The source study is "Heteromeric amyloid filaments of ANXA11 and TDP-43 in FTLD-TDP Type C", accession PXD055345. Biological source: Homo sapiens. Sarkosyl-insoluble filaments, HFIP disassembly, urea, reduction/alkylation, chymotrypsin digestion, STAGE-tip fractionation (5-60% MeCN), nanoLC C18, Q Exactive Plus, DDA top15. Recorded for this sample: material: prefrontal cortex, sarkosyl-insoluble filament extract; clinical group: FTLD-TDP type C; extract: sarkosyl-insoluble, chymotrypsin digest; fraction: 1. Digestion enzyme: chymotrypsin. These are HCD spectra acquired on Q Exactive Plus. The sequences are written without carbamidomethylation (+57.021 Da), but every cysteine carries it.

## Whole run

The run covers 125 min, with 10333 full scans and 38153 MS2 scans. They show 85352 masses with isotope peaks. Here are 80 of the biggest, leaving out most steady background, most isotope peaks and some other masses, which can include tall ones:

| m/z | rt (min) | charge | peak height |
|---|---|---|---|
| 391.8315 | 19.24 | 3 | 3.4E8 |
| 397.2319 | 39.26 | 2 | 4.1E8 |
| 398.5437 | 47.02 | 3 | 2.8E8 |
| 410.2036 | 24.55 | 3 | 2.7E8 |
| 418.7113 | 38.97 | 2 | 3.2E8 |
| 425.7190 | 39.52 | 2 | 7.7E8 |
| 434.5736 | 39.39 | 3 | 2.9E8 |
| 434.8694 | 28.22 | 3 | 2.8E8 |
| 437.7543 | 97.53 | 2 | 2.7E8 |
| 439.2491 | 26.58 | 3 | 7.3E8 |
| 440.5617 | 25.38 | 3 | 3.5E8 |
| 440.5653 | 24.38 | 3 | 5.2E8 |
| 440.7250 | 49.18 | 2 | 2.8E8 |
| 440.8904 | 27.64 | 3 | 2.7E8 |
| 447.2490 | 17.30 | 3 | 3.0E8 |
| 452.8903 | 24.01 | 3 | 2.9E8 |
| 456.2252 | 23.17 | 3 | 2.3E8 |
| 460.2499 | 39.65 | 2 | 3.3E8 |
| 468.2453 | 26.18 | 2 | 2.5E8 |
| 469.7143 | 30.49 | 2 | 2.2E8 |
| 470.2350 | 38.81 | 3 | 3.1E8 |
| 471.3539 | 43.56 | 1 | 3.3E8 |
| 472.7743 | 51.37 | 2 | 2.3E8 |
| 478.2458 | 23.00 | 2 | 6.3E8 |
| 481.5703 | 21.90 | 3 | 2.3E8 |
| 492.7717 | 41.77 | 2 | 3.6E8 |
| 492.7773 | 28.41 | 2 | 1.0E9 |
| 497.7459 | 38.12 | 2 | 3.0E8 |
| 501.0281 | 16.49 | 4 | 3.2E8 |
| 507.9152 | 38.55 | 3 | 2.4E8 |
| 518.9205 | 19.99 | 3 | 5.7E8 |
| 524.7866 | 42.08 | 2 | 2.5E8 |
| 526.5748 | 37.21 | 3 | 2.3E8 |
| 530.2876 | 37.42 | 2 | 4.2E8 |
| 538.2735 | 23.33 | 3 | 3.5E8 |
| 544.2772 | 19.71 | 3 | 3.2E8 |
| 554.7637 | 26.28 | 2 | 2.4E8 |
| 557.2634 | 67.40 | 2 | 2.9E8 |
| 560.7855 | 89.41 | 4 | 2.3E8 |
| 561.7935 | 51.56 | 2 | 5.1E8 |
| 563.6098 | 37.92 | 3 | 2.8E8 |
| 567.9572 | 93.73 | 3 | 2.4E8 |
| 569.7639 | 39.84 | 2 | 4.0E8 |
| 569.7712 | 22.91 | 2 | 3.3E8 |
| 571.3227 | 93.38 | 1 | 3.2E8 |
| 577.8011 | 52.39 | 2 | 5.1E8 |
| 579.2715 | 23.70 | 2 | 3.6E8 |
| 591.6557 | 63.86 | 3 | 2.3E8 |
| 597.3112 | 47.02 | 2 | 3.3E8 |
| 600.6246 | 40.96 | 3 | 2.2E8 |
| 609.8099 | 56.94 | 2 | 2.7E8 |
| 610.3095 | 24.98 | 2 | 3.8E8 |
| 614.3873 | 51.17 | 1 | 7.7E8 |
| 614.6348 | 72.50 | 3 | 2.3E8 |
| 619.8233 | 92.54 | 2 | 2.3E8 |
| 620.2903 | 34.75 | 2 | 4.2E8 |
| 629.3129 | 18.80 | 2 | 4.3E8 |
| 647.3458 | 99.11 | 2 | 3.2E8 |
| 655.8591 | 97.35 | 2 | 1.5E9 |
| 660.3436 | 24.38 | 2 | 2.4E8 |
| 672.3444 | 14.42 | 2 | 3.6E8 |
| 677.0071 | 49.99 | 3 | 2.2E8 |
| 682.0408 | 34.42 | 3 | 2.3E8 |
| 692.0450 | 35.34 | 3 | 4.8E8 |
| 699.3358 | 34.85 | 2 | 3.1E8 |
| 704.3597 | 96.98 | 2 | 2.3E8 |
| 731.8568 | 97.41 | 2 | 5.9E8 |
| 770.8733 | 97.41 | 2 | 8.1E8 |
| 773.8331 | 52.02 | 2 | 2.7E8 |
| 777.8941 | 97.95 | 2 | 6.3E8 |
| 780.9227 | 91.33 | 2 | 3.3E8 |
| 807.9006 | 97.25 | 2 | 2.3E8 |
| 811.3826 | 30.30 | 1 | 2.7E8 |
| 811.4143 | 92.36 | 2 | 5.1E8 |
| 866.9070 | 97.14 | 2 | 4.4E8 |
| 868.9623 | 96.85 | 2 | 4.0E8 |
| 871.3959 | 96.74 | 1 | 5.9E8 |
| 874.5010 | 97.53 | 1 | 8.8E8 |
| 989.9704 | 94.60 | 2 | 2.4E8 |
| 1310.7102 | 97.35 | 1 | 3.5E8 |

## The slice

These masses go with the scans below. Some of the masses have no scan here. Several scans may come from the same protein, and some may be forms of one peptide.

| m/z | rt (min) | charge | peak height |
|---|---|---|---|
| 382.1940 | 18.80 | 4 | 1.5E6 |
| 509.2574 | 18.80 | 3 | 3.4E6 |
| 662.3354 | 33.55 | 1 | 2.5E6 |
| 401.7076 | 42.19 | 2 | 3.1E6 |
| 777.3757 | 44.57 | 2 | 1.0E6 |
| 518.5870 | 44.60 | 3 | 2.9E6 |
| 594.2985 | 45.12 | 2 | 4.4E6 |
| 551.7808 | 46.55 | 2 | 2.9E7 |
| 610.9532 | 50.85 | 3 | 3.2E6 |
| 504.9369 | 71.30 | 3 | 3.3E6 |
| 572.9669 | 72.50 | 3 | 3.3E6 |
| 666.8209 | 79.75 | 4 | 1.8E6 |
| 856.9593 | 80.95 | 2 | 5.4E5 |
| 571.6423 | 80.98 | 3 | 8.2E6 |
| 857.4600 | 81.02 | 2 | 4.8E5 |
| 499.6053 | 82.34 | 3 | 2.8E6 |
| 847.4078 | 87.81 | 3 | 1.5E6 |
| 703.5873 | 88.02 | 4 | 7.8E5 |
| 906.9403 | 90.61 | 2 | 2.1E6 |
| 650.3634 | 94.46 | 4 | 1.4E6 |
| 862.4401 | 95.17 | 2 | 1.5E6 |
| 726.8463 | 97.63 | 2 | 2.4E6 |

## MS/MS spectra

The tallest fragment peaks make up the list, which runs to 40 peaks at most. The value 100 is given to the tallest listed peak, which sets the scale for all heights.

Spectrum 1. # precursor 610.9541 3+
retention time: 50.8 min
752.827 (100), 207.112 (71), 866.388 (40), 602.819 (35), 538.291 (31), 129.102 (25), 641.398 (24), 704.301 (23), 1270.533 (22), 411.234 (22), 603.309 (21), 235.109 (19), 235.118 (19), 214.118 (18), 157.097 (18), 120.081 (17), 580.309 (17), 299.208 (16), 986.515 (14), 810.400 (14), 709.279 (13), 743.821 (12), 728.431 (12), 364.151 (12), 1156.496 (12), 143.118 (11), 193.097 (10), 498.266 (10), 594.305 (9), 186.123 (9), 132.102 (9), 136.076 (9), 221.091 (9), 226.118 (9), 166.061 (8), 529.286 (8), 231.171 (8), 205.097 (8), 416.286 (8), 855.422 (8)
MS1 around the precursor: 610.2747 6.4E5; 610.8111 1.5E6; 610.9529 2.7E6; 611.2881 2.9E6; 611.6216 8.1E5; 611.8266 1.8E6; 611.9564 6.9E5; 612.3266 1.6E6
Fragment assignments:
m/z 580.31: y4
m/z 810.40: y6
m/z 1156.50: y9
m/z 1270.53: y10
m/z 704.30: y11^2
m/z 752.83: y12^2
m/z 866.39: y15^2
m/z 157.10: b2
m/z 214.12: b3
m/z 743.82: y12-H2O^2
m/z 129.10: a2
m/z 186.12: a3
m/z 235.12: PH internal
m/z 136.08: imm(Y)
Likeliest peptide: VGGIPHNCGETELREY (secure)

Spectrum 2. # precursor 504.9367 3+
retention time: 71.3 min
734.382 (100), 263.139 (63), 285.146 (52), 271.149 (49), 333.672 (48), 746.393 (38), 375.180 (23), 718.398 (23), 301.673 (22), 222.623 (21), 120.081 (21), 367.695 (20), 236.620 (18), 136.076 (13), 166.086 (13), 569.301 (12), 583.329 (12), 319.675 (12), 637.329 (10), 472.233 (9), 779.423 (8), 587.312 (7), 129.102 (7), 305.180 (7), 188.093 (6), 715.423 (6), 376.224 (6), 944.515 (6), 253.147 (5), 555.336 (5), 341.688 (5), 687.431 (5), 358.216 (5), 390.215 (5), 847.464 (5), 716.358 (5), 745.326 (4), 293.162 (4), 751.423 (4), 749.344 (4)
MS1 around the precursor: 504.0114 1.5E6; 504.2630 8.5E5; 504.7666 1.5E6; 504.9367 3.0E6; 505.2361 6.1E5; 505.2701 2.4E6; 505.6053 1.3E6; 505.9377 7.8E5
Fragment assignments:
m/z 166.09: y1
m/z 637.33: y5
m/z 734.38: y6
m/z 367.70: y6^2
m/z 847.46: y7
m/z 944.52: y8
m/z 375.18: b3
m/z 188.09: b3^2
m/z 472.23: b4
m/z 236.62: b4^2
m/z 285.15: b5^2
m/z 333.67: b6^2
m/z 779.42: b7
m/z 390.22: b7^2
m/z 715.42: b7-CH4SO
m/z 751.42: a7
m/z 569.30: PTRVD internal
m/z 120.08: imm(F)
Likeliest peptide: ARM(ox)PPPLPTRVDF (secure)

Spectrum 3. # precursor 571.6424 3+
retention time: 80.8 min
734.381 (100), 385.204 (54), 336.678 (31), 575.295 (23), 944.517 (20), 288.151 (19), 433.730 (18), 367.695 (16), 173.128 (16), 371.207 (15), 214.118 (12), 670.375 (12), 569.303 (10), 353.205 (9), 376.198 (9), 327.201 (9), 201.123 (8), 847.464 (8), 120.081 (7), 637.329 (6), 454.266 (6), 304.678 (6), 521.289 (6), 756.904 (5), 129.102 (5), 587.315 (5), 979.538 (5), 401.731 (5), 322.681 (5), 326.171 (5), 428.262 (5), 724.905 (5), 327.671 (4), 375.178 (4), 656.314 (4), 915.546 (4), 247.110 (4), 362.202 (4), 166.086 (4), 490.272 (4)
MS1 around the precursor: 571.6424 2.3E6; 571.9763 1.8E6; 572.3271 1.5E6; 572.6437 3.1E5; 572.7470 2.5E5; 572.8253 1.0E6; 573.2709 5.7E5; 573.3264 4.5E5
Compared with scan 2, the neutral mass is about 200.12 Da heavier. Shared peaks include scan 2's y1, y5, y6, y6^2, y7 and y8. Moved by the same mass, divided by the ion's charge: scan 2's b3 to 575.30 (b5 here), b3^2 to 288.15 (b5^2 here), b4^2 to 336.68 (b6^2 here), b5^2 to 385.20 (b7^2 here), b6^2 to 433.73 (b8^2 here).
Fragment assignments:
m/z 166.09: y1
m/z 637.33: y5
m/z 734.38: y6
m/z 367.70: y6^2
m/z 847.46: y7
m/z 944.52: y8
m/z 521.29: y9^2
m/z 756.90: y13^2
m/z 201.12: b2
m/z 428.26: b4
m/z 575.30: b5
m/z 288.15: b5^2
m/z 336.68: b6^2
m/z 385.20: b7^2
m/z 433.73: b8^2
m/z 979.54: b9
m/z 490.27: b9^2
m/z 724.91: y13-CH4SO^2
m/z 327.67: b6-H2O^2
m/z 376.20: b7-H2O^2
m/z 173.13: a2
m/z 375.18: ARM(ox) internal
m/z 569.30: PTRVD internal
m/z 120.08: imm(F)
Likeliest peptide: SLARM(ox)PPPLPTRVDF (secure)

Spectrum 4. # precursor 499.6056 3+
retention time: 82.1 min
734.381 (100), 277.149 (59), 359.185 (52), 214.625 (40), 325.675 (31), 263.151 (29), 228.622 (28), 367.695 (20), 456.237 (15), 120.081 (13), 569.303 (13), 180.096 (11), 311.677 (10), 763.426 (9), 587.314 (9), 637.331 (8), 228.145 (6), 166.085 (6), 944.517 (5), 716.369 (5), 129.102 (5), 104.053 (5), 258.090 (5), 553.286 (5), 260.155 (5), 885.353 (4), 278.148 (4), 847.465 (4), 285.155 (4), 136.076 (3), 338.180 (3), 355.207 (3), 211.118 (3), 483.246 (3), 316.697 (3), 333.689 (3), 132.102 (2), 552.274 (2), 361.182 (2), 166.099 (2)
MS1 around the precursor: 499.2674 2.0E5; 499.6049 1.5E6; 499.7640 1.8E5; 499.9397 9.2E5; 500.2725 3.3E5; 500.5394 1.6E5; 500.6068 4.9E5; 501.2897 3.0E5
Relative to scan 2, the neutral mass is about 15.99 Da lighter. Shared peaks include scan 2's y1, y5, y6, y6^2, y7 and y8. Shifted by that mass, divided by the ion's charge: scan 2's b3 to 359.19, b3^2 to 180.10, b4 to 456.24, b4^2 to 228.62, b5^2 to 277.15.
Fragment assignments:
m/z 166.09: y1
m/z 637.33: y5
m/z 734.38: y6
m/z 367.70: y6^2
m/z 847.47: y7
m/z 944.52: y8
m/z 228.15: b2
m/z 359.19: b3
m/z 180.10: b3^2
m/z 456.24: b4
m/z 228.62: b4^2
m/z 553.29: b5
m/z 277.15: b5^2
m/z 325.68: b6^2
m/z 763.43: b7
m/z 716.37: y6-H2O
m/z 211.12: b2-NH3
m/z 355.21: PTR internal
m/z 569.30: PTRVD internal
m/z 104.05: imm(M)
m/z 120.08: imm(F)
Likeliest peptide: ARMPPPLPTRVDF (secure)

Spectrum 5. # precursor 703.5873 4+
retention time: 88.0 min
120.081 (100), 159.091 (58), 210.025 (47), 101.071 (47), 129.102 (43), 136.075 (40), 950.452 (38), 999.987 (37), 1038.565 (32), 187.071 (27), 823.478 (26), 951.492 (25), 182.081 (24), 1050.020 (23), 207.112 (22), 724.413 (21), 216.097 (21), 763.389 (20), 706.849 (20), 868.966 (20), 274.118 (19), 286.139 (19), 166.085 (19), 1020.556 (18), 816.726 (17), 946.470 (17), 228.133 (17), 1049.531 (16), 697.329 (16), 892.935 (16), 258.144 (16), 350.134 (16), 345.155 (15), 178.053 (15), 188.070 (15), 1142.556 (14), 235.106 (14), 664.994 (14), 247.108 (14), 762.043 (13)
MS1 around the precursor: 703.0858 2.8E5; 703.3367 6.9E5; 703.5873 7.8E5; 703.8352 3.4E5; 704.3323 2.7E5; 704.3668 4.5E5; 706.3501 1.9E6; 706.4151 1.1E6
Fragment assignments:
m/z 166.09: y1
m/z 706.85: y12^2
m/z 763.39: y13^2
m/z 892.94: y15^2
m/z 999.99: y17^2
m/z 1049.53: y18^2
m/z 1142.56: y20^2
m/z 762.04: y20^3
m/z 235.11: b2
m/z 950.45: b16^2
m/z 345.16: b3-H2O
m/z 207.11: a2
m/z 286.14: GEV internal
m/z 350.13: YGE internal
m/z 101.07: imm(Q)
m/z 120.08: imm(F)
m/z 136.08: imm(Y)
Likeliest peptide: FSQYGEVVDCVIMKDKTTNQSRGF via the M+2 peak (probable)

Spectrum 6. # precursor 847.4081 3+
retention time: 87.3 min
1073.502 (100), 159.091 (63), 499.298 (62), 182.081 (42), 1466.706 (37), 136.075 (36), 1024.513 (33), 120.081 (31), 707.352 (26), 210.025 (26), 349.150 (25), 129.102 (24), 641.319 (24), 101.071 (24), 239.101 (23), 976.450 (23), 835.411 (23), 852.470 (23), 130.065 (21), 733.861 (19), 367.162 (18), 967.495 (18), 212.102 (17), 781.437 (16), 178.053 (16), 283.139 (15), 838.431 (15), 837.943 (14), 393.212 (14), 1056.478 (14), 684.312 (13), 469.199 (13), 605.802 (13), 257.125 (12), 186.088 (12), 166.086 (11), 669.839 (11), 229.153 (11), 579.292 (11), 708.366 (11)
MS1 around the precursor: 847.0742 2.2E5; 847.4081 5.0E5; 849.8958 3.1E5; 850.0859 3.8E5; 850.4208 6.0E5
Fragment assignments:
m/z 182.08: y1
m/z 239.10: y2
m/z 367.16: y3
m/z 976.45: y8
m/z 1073.50: y9
m/z 499.30: b5
m/z 781.44: b8
m/z 852.47: b9
m/z 967.50: b10
m/z 1024.51: b11
m/z 605.80: b12^2
m/z 641.32: b13^2
m/z 669.84: b14^2
m/z 1466.71: b15
m/z 733.86: b15^2
m/z 349.15: y3-H2O
m/z 1056.48: y9-NH3
m/z 186.09: NA internal
m/z 212.10: PN internal
m/z 257.13: QQ internal
m/z 283.14: PNA internal
m/z 393.21: PPPT internal
m/z 579.29: PPPTW internal
m/z 707.35: PPPTWQ internal
m/z 101.07: imm(Q)
m/z 136.08: imm(Y)
m/z 159.09: imm(W)
Likeliest peptide: GSRVVPNAAN(deam)GWAGQPPPTWQQGY via the M+1 peak (probable)

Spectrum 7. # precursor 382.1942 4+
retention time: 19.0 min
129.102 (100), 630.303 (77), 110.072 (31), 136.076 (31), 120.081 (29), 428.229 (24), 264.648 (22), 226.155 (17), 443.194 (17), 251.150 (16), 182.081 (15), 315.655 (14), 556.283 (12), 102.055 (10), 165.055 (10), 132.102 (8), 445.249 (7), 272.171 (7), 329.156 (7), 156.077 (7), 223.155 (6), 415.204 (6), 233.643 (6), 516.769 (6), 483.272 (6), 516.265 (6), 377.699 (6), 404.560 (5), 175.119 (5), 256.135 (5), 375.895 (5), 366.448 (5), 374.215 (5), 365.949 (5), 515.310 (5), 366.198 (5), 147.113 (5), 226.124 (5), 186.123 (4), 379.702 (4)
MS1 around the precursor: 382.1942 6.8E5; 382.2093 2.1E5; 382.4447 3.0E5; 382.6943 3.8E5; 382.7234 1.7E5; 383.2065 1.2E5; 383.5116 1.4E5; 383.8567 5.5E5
Fragment assignments:
m/z 175.12: y1
m/z 272.17: y2
m/z 630.30: y5
m/z 315.66: y5^2
m/z 379.70: y6^2
m/z 428.23: y7^2
m/z 329.16: b3
m/z 443.19: b4
m/z 556.28: b5
m/z 156.08: b3-H2O^2
m/z 415.20: a4
Likeliest peptide: DGRNIDPKPCTPR (secure)

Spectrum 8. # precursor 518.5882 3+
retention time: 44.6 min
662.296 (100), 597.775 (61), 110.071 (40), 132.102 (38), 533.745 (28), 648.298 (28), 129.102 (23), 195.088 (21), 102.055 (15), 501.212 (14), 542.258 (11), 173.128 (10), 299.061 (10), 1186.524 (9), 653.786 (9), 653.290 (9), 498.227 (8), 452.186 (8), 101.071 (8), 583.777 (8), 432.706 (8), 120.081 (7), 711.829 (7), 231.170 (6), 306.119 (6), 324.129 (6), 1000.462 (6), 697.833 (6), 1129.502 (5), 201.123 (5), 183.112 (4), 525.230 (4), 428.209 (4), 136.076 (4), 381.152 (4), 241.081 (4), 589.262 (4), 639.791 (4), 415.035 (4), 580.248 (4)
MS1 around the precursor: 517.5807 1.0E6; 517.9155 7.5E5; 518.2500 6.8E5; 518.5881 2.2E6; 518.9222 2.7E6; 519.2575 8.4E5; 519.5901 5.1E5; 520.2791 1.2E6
Fragment assignments:
m/z 132.10: y1
m/z 231.17: y2
m/z 195.09: b2
m/z 324.13: b3
m/z 381.15: b4
m/z 452.19: b5
m/z 580.25: b6
m/z 432.71: b8^2
m/z 498.23: b9^2
m/z 533.75: b10^2
m/z 597.78: b11^2
m/z 662.30: b12^2
m/z 711.83: b13^2
m/z 306.12: b3-H2O
m/z 525.23: b10-NH3^2
m/z 589.26: b11-NH3^2
m/z 653.29: b12-H2O^2
m/z 653.79: b12-NH3^2
m/z 101.07: imm(Q)
m/z 102.06: imm(E)
m/z 110.07: imm(H)
Likeliest peptide: HGEGAQQRMAQEVL (secure)

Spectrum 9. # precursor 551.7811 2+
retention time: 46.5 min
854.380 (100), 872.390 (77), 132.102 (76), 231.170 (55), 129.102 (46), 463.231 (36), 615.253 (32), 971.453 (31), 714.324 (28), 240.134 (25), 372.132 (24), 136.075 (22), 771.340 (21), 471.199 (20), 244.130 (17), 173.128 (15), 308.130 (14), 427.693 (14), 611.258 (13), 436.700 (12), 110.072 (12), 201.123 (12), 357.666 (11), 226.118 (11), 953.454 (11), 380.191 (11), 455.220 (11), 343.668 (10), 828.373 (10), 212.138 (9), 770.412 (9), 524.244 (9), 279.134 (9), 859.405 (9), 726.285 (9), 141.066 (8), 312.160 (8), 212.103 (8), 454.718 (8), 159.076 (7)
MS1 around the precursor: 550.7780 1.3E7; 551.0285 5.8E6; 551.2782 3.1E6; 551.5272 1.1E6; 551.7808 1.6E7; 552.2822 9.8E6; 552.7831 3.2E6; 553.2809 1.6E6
Fragment assignments:
m/z 132.10: y1
m/z 231.17: y2
m/z 244.13: b2
m/z 455.22: b4
m/z 615.25: b5
m/z 308.13: b5^2
m/z 714.32: b6
m/z 357.67: b6^2
m/z 771.34: b7
m/z 872.39: b8
m/z 436.70: b8^2
m/z 971.45: b9
m/z 226.12: b2-H2O
m/z 854.38: b8-H2O
m/z 427.69: b8-H2O^2
m/z 953.45: b9-H2O
m/z 141.07: GT-H2O internal
m/z 159.08: GT internal
m/z 173.13: TV-CO internal
m/z 201.12: TV internal
m/z 212.10: PN internal
m/z 372.13: PNC internal
m/z 471.20: PNCV internal
Likeliest peptide: KDPNCVGTVL (secure)

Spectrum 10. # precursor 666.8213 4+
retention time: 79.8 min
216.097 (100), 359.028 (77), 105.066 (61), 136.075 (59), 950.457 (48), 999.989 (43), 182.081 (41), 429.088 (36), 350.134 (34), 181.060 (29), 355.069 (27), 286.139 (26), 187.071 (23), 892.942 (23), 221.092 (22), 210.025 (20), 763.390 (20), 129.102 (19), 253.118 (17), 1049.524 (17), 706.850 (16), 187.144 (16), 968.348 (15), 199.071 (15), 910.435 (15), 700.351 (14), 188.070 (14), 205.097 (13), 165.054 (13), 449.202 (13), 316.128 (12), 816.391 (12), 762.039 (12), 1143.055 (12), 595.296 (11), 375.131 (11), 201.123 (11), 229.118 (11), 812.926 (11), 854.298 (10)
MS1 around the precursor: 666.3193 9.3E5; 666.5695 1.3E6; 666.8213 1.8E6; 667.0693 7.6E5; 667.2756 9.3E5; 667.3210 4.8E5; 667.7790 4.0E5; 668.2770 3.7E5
Fragment assignments:
m/z 910.44: y8
m/z 706.85: y12^2
m/z 763.39: y13^2
m/z 812.93: y14^2
m/z 892.94: y15^2
m/z 950.46: y16^2
m/z 999.99: y17^2
m/z 1049.52: y18^2
m/z 816.39: y21^3
m/z 216.10: b2
m/z 205.10: y2-H2O
m/z 199.07: b2-NH3
m/z 286.14: GEV internal
m/z 350.13: YGE internal
m/z 375.13: VDC internal
m/z 449.20: YGEV internal
m/z 136.08: imm(Y)
Likeliest peptide: SQYGEVVDCVIMKDKTTNQSRGF via the M+2 peak (probable)

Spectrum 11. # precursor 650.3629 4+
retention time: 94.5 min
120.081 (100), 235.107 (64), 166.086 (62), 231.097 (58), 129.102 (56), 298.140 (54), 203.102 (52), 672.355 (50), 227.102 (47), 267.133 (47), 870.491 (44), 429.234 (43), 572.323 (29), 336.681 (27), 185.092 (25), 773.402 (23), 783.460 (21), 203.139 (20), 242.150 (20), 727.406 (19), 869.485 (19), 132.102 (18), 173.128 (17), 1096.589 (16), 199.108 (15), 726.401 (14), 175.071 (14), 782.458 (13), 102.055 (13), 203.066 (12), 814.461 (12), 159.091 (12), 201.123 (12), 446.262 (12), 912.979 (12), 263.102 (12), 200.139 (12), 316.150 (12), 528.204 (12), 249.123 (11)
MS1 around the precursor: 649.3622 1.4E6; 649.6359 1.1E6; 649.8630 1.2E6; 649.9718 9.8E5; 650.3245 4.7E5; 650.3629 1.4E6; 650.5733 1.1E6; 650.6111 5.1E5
Fragment assignments:
m/z 132.10: y1
m/z 814.46: y7
m/z 870.49: y15^2
m/z 203.07: b2
m/z 316.15: b3
m/z 429.23: b4
m/z 242.15: y2-H2O
m/z 298.14: b3-H2O
m/z 175.07: a2
m/z 102.06: imm(E)
Likeliest peptide: DSIIQQATKNVDILKDPETVKQL via the M+2 peak (probable)

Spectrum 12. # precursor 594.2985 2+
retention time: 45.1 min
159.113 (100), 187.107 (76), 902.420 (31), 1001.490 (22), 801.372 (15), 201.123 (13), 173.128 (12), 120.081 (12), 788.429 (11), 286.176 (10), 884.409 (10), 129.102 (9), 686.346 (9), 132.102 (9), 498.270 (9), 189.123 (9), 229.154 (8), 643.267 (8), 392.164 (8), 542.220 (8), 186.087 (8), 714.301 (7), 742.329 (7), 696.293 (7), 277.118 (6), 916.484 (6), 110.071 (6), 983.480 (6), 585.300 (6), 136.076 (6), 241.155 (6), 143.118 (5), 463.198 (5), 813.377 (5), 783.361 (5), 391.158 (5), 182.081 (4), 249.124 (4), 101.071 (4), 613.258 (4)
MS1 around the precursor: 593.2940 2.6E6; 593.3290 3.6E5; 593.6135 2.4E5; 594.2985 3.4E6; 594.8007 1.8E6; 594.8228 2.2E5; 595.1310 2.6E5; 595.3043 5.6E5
Fragment assignments:
m/z 132.10: y1
m/z 189.12: y2
m/z 498.27: y5
m/z 585.30: y6
m/z 686.35: y7
m/z 801.37: y8
m/z 902.42: y9
m/z 1001.49: y10
m/z 187.11: b2
m/z 286.18: b3
m/z 783.36: y8-H2O
m/z 884.41: y9-H2O
m/z 983.48: y10-H2O
m/z 159.11: a2
m/z 173.13: VT-CO internal
m/z 201.12: VT internal
m/z 110.07: imm(H)
Likeliest peptide: SVVTDTSHTAGL (secure)

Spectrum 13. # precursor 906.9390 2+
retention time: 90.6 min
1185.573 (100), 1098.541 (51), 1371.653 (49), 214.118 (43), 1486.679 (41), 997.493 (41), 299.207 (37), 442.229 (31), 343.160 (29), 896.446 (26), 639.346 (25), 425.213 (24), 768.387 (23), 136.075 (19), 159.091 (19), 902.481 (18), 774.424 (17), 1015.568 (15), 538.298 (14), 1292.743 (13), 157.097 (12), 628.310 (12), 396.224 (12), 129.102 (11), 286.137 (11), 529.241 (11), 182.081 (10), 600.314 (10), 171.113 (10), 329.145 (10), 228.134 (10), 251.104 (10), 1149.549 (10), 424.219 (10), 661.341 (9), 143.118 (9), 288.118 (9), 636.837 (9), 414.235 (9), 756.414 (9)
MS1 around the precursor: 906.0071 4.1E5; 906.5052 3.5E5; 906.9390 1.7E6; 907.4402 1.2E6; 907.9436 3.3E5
Fragment assignments:
m/z 182.08: y1
m/z 425.21: y3
m/z 538.30: y4
m/z 639.35: y5
m/z 768.39: y6
m/z 896.45: y7
m/z 997.49: y8
m/z 1098.54: y9
m/z 1185.57: y10
m/z 1371.65: y11
m/z 1486.68: y12
m/z 157.10: b2
m/z 214.12: b3
m/z 442.23: b5
m/z 628.31: b6
m/z 251.10: y2-H2O
m/z 424.22: b5-H2O
m/z 129.10: a2
m/z 414.24: a5
m/z 600.31: a6
m/z 143.12: GL-CO internal
m/z 171.11: GL internal
m/z 228.13: GGL internal
m/z 343.16: GGLD internal
m/z 136.08: imm(Y)
m/z 159.09: imm(W)
Likeliest peptide: VGGLDWSTTQETLRSY (secure)
Probable co-eluting peptide: RFQSAAIGALQEASEAY, 2+, precursor 906.45. Ions: b6 661.34, b7 774.42, b9 902.48, b10 1015.57

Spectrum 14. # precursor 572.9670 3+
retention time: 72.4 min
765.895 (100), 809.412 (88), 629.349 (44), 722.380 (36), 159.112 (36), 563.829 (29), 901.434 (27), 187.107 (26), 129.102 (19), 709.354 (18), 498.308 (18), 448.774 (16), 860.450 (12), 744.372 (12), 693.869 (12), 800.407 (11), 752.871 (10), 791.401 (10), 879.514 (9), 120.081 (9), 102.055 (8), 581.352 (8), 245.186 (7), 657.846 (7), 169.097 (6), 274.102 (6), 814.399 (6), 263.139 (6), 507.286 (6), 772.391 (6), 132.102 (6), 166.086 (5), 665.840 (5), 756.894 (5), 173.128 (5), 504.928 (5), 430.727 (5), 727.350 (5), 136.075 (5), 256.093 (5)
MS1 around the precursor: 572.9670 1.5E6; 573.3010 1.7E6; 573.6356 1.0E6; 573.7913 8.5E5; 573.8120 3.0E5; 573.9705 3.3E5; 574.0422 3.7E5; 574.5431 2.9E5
Fragment assignments:
m/z 132.10: y1
m/z 448.77: y9^2
m/z 498.31: y10^2
m/z 563.83: y11^2
m/z 629.35: y12^2
m/z 693.87: y13^2
m/z 722.38: y14^2
m/z 765.90: y15^2
m/z 809.41: y16^2
m/z 187.11: b2
m/z 581.35: y5-NH3
m/z 879.51: y9-NH3
m/z 756.89: y15-H2O^2
m/z 800.41: y16-H2O^2
m/z 169.10: b2-H2O
m/z 159.11: a2
m/z 256.09: SGE-H2O internal
m/z 274.10: SGE internal
m/z 102.06: imm(E)
Likeliest peptide: VSSGEMMVGGLAPGRRL (secure)

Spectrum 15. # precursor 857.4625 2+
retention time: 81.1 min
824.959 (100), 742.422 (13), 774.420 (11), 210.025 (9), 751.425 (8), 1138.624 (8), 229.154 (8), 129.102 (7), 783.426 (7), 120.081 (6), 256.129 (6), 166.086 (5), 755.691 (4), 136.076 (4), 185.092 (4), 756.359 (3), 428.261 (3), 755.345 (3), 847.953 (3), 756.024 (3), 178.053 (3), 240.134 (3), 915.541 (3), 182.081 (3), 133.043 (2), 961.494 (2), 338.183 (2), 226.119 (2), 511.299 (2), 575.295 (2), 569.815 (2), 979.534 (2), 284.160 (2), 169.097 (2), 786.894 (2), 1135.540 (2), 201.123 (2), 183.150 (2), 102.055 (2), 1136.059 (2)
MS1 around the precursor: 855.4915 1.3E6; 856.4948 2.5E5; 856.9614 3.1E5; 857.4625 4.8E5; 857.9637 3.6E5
Fragment assignments:
m/z 166.09: y1
m/z 1138.62: y10
m/z 569.82: y10^2
m/z 201.12: b2
m/z 428.26: b4
m/z 575.30: b5
m/z 979.53: b9
m/z 774.42: b14^2
m/z 511.30: b5-CH4SO
m/z 915.54: b9-CH4SO
m/z 824.96: parent-CH4SO^2
m/z 847.95: parent-H2O^2
m/z 120.08: imm(F)
Likeliest peptide: SLARM(ox)PPPLPTRVDF via the M+1 peak (probable)

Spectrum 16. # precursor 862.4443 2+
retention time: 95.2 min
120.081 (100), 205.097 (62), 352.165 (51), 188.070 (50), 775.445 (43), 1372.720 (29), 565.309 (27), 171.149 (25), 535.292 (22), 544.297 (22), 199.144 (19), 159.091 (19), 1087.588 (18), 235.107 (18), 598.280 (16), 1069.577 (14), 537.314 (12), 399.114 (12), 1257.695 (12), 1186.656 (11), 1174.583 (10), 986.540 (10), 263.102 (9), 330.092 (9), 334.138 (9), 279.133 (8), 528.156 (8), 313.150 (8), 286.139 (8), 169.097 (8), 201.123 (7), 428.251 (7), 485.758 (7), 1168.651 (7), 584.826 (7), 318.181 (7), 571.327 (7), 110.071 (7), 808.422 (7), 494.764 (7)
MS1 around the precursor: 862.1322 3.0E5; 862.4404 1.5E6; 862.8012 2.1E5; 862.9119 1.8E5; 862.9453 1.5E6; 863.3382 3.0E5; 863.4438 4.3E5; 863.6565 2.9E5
Fragment assignments:
m/z 205.10: y1
m/z 352.17: y2
m/z 199.14: b2
m/z 428.25: b4
m/z 565.31: b5
m/z 775.45: b7
m/z 986.54: b9
m/z 1087.59: b10
m/z 544.30: b10^2
m/z 1186.66: b11
m/z 1257.70: b12
m/z 1372.72: b13
m/z 1069.58: b10-H2O
m/z 535.29: b10-H2O^2
m/z 1168.65: b11-H2O
m/z 584.83: b11-H2O^2
m/z 171.15: a2
m/z 537.31: a5
m/z 201.12: VT internal
m/z 235.11: DF-CO internal
m/z 263.10: DF internal
m/z 286.14: VAD internal
m/z 313.15: PNT internal
m/z 334.14: ADF internal
m/z 598.28: PNTVAD internal
m/z 110.07: imm(H)
m/z 120.08: imm(F)
m/z 159.09: imm(W)
Likeliest peptide: VVTQHPLPNTVADFW (secure)

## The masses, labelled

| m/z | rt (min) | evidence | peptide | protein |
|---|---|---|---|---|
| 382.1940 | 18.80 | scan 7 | DGRNIDPKPCTPR | DAZAP1 |
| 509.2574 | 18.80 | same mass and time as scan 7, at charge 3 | DGRNIDPKPCTPR | DAZAP1 |
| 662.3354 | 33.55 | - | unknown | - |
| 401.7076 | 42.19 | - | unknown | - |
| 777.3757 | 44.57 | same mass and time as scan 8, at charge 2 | HGEGAQQRMAQEVL | XPO1 |
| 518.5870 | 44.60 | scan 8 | HGEGAQQRMAQEVL | XPO1 |
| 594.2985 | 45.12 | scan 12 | SVVTDTSHTAGL | XPO1 |
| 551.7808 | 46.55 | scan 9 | KDPNCVGTVL | DAZAP1 |
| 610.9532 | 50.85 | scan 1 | VGGIPHNCGETELREY | DAZAP1 |
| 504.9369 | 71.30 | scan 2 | ARM(ox)PPPLPTRVDF | GFAP |
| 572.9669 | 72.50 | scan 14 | VSSGEMMVGGLAPGRRL | GFAP |
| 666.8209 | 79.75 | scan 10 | SQYGEVVDCVIMKDKTTNQSRGF via the M+2 peak | DAZAP1 |
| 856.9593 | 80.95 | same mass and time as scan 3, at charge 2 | SLARM(ox)PPPLPTRVDF | GFAP |
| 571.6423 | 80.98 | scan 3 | SLARM(ox)PPPLPTRVDF | GFAP |
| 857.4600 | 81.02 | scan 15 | SLARM(ox)PPPLPTRVDF via the M+1 peak | GFAP |
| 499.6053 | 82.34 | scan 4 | ARMPPPLPTRVDF | GFAP |
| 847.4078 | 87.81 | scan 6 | GSRVVPNAAN(deam)GWAGQPPPTWQQGY via the M+1 peak | DAZAP1 |
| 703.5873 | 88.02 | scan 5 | FSQYGEVVDCVIMKDKTTNQSRGF via the M+2 peak | DAZAP1 |
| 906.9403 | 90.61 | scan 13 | VGGLDWSTTQETLRSY | DAZAP1 |
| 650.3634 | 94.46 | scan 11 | DSIIQQATKNVDILKDPETVKQL via the M+2 peak | XPO1 |
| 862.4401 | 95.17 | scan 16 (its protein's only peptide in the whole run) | VVTQHPLPNTVADFW | PTPRT (rests on one peptide) |
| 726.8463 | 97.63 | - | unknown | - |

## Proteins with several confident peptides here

- Scans 1, 5, 6, 7, 9, 10 and 13: 7 peptides of DAZ-associated protein 1 (DAZAP1, Q96EP5). These scans cover residues 14-53, 59-68, 76-88, 117-132 and 207-230 of its 407 residues.
- Scans 2, 3, 4, 14 and 15: 3 peptides of Glial fibrillary acidic protein (GFAP, P14136). These scans cover residues 15-31 and 38-52 of its 432 residues.
- Scans 8, 11 and 12: 3 peptides of Exportin-1 (XPO1, O14980). These scans cover residues 37-50, 666-688 and 928-939 of its 1071 residues.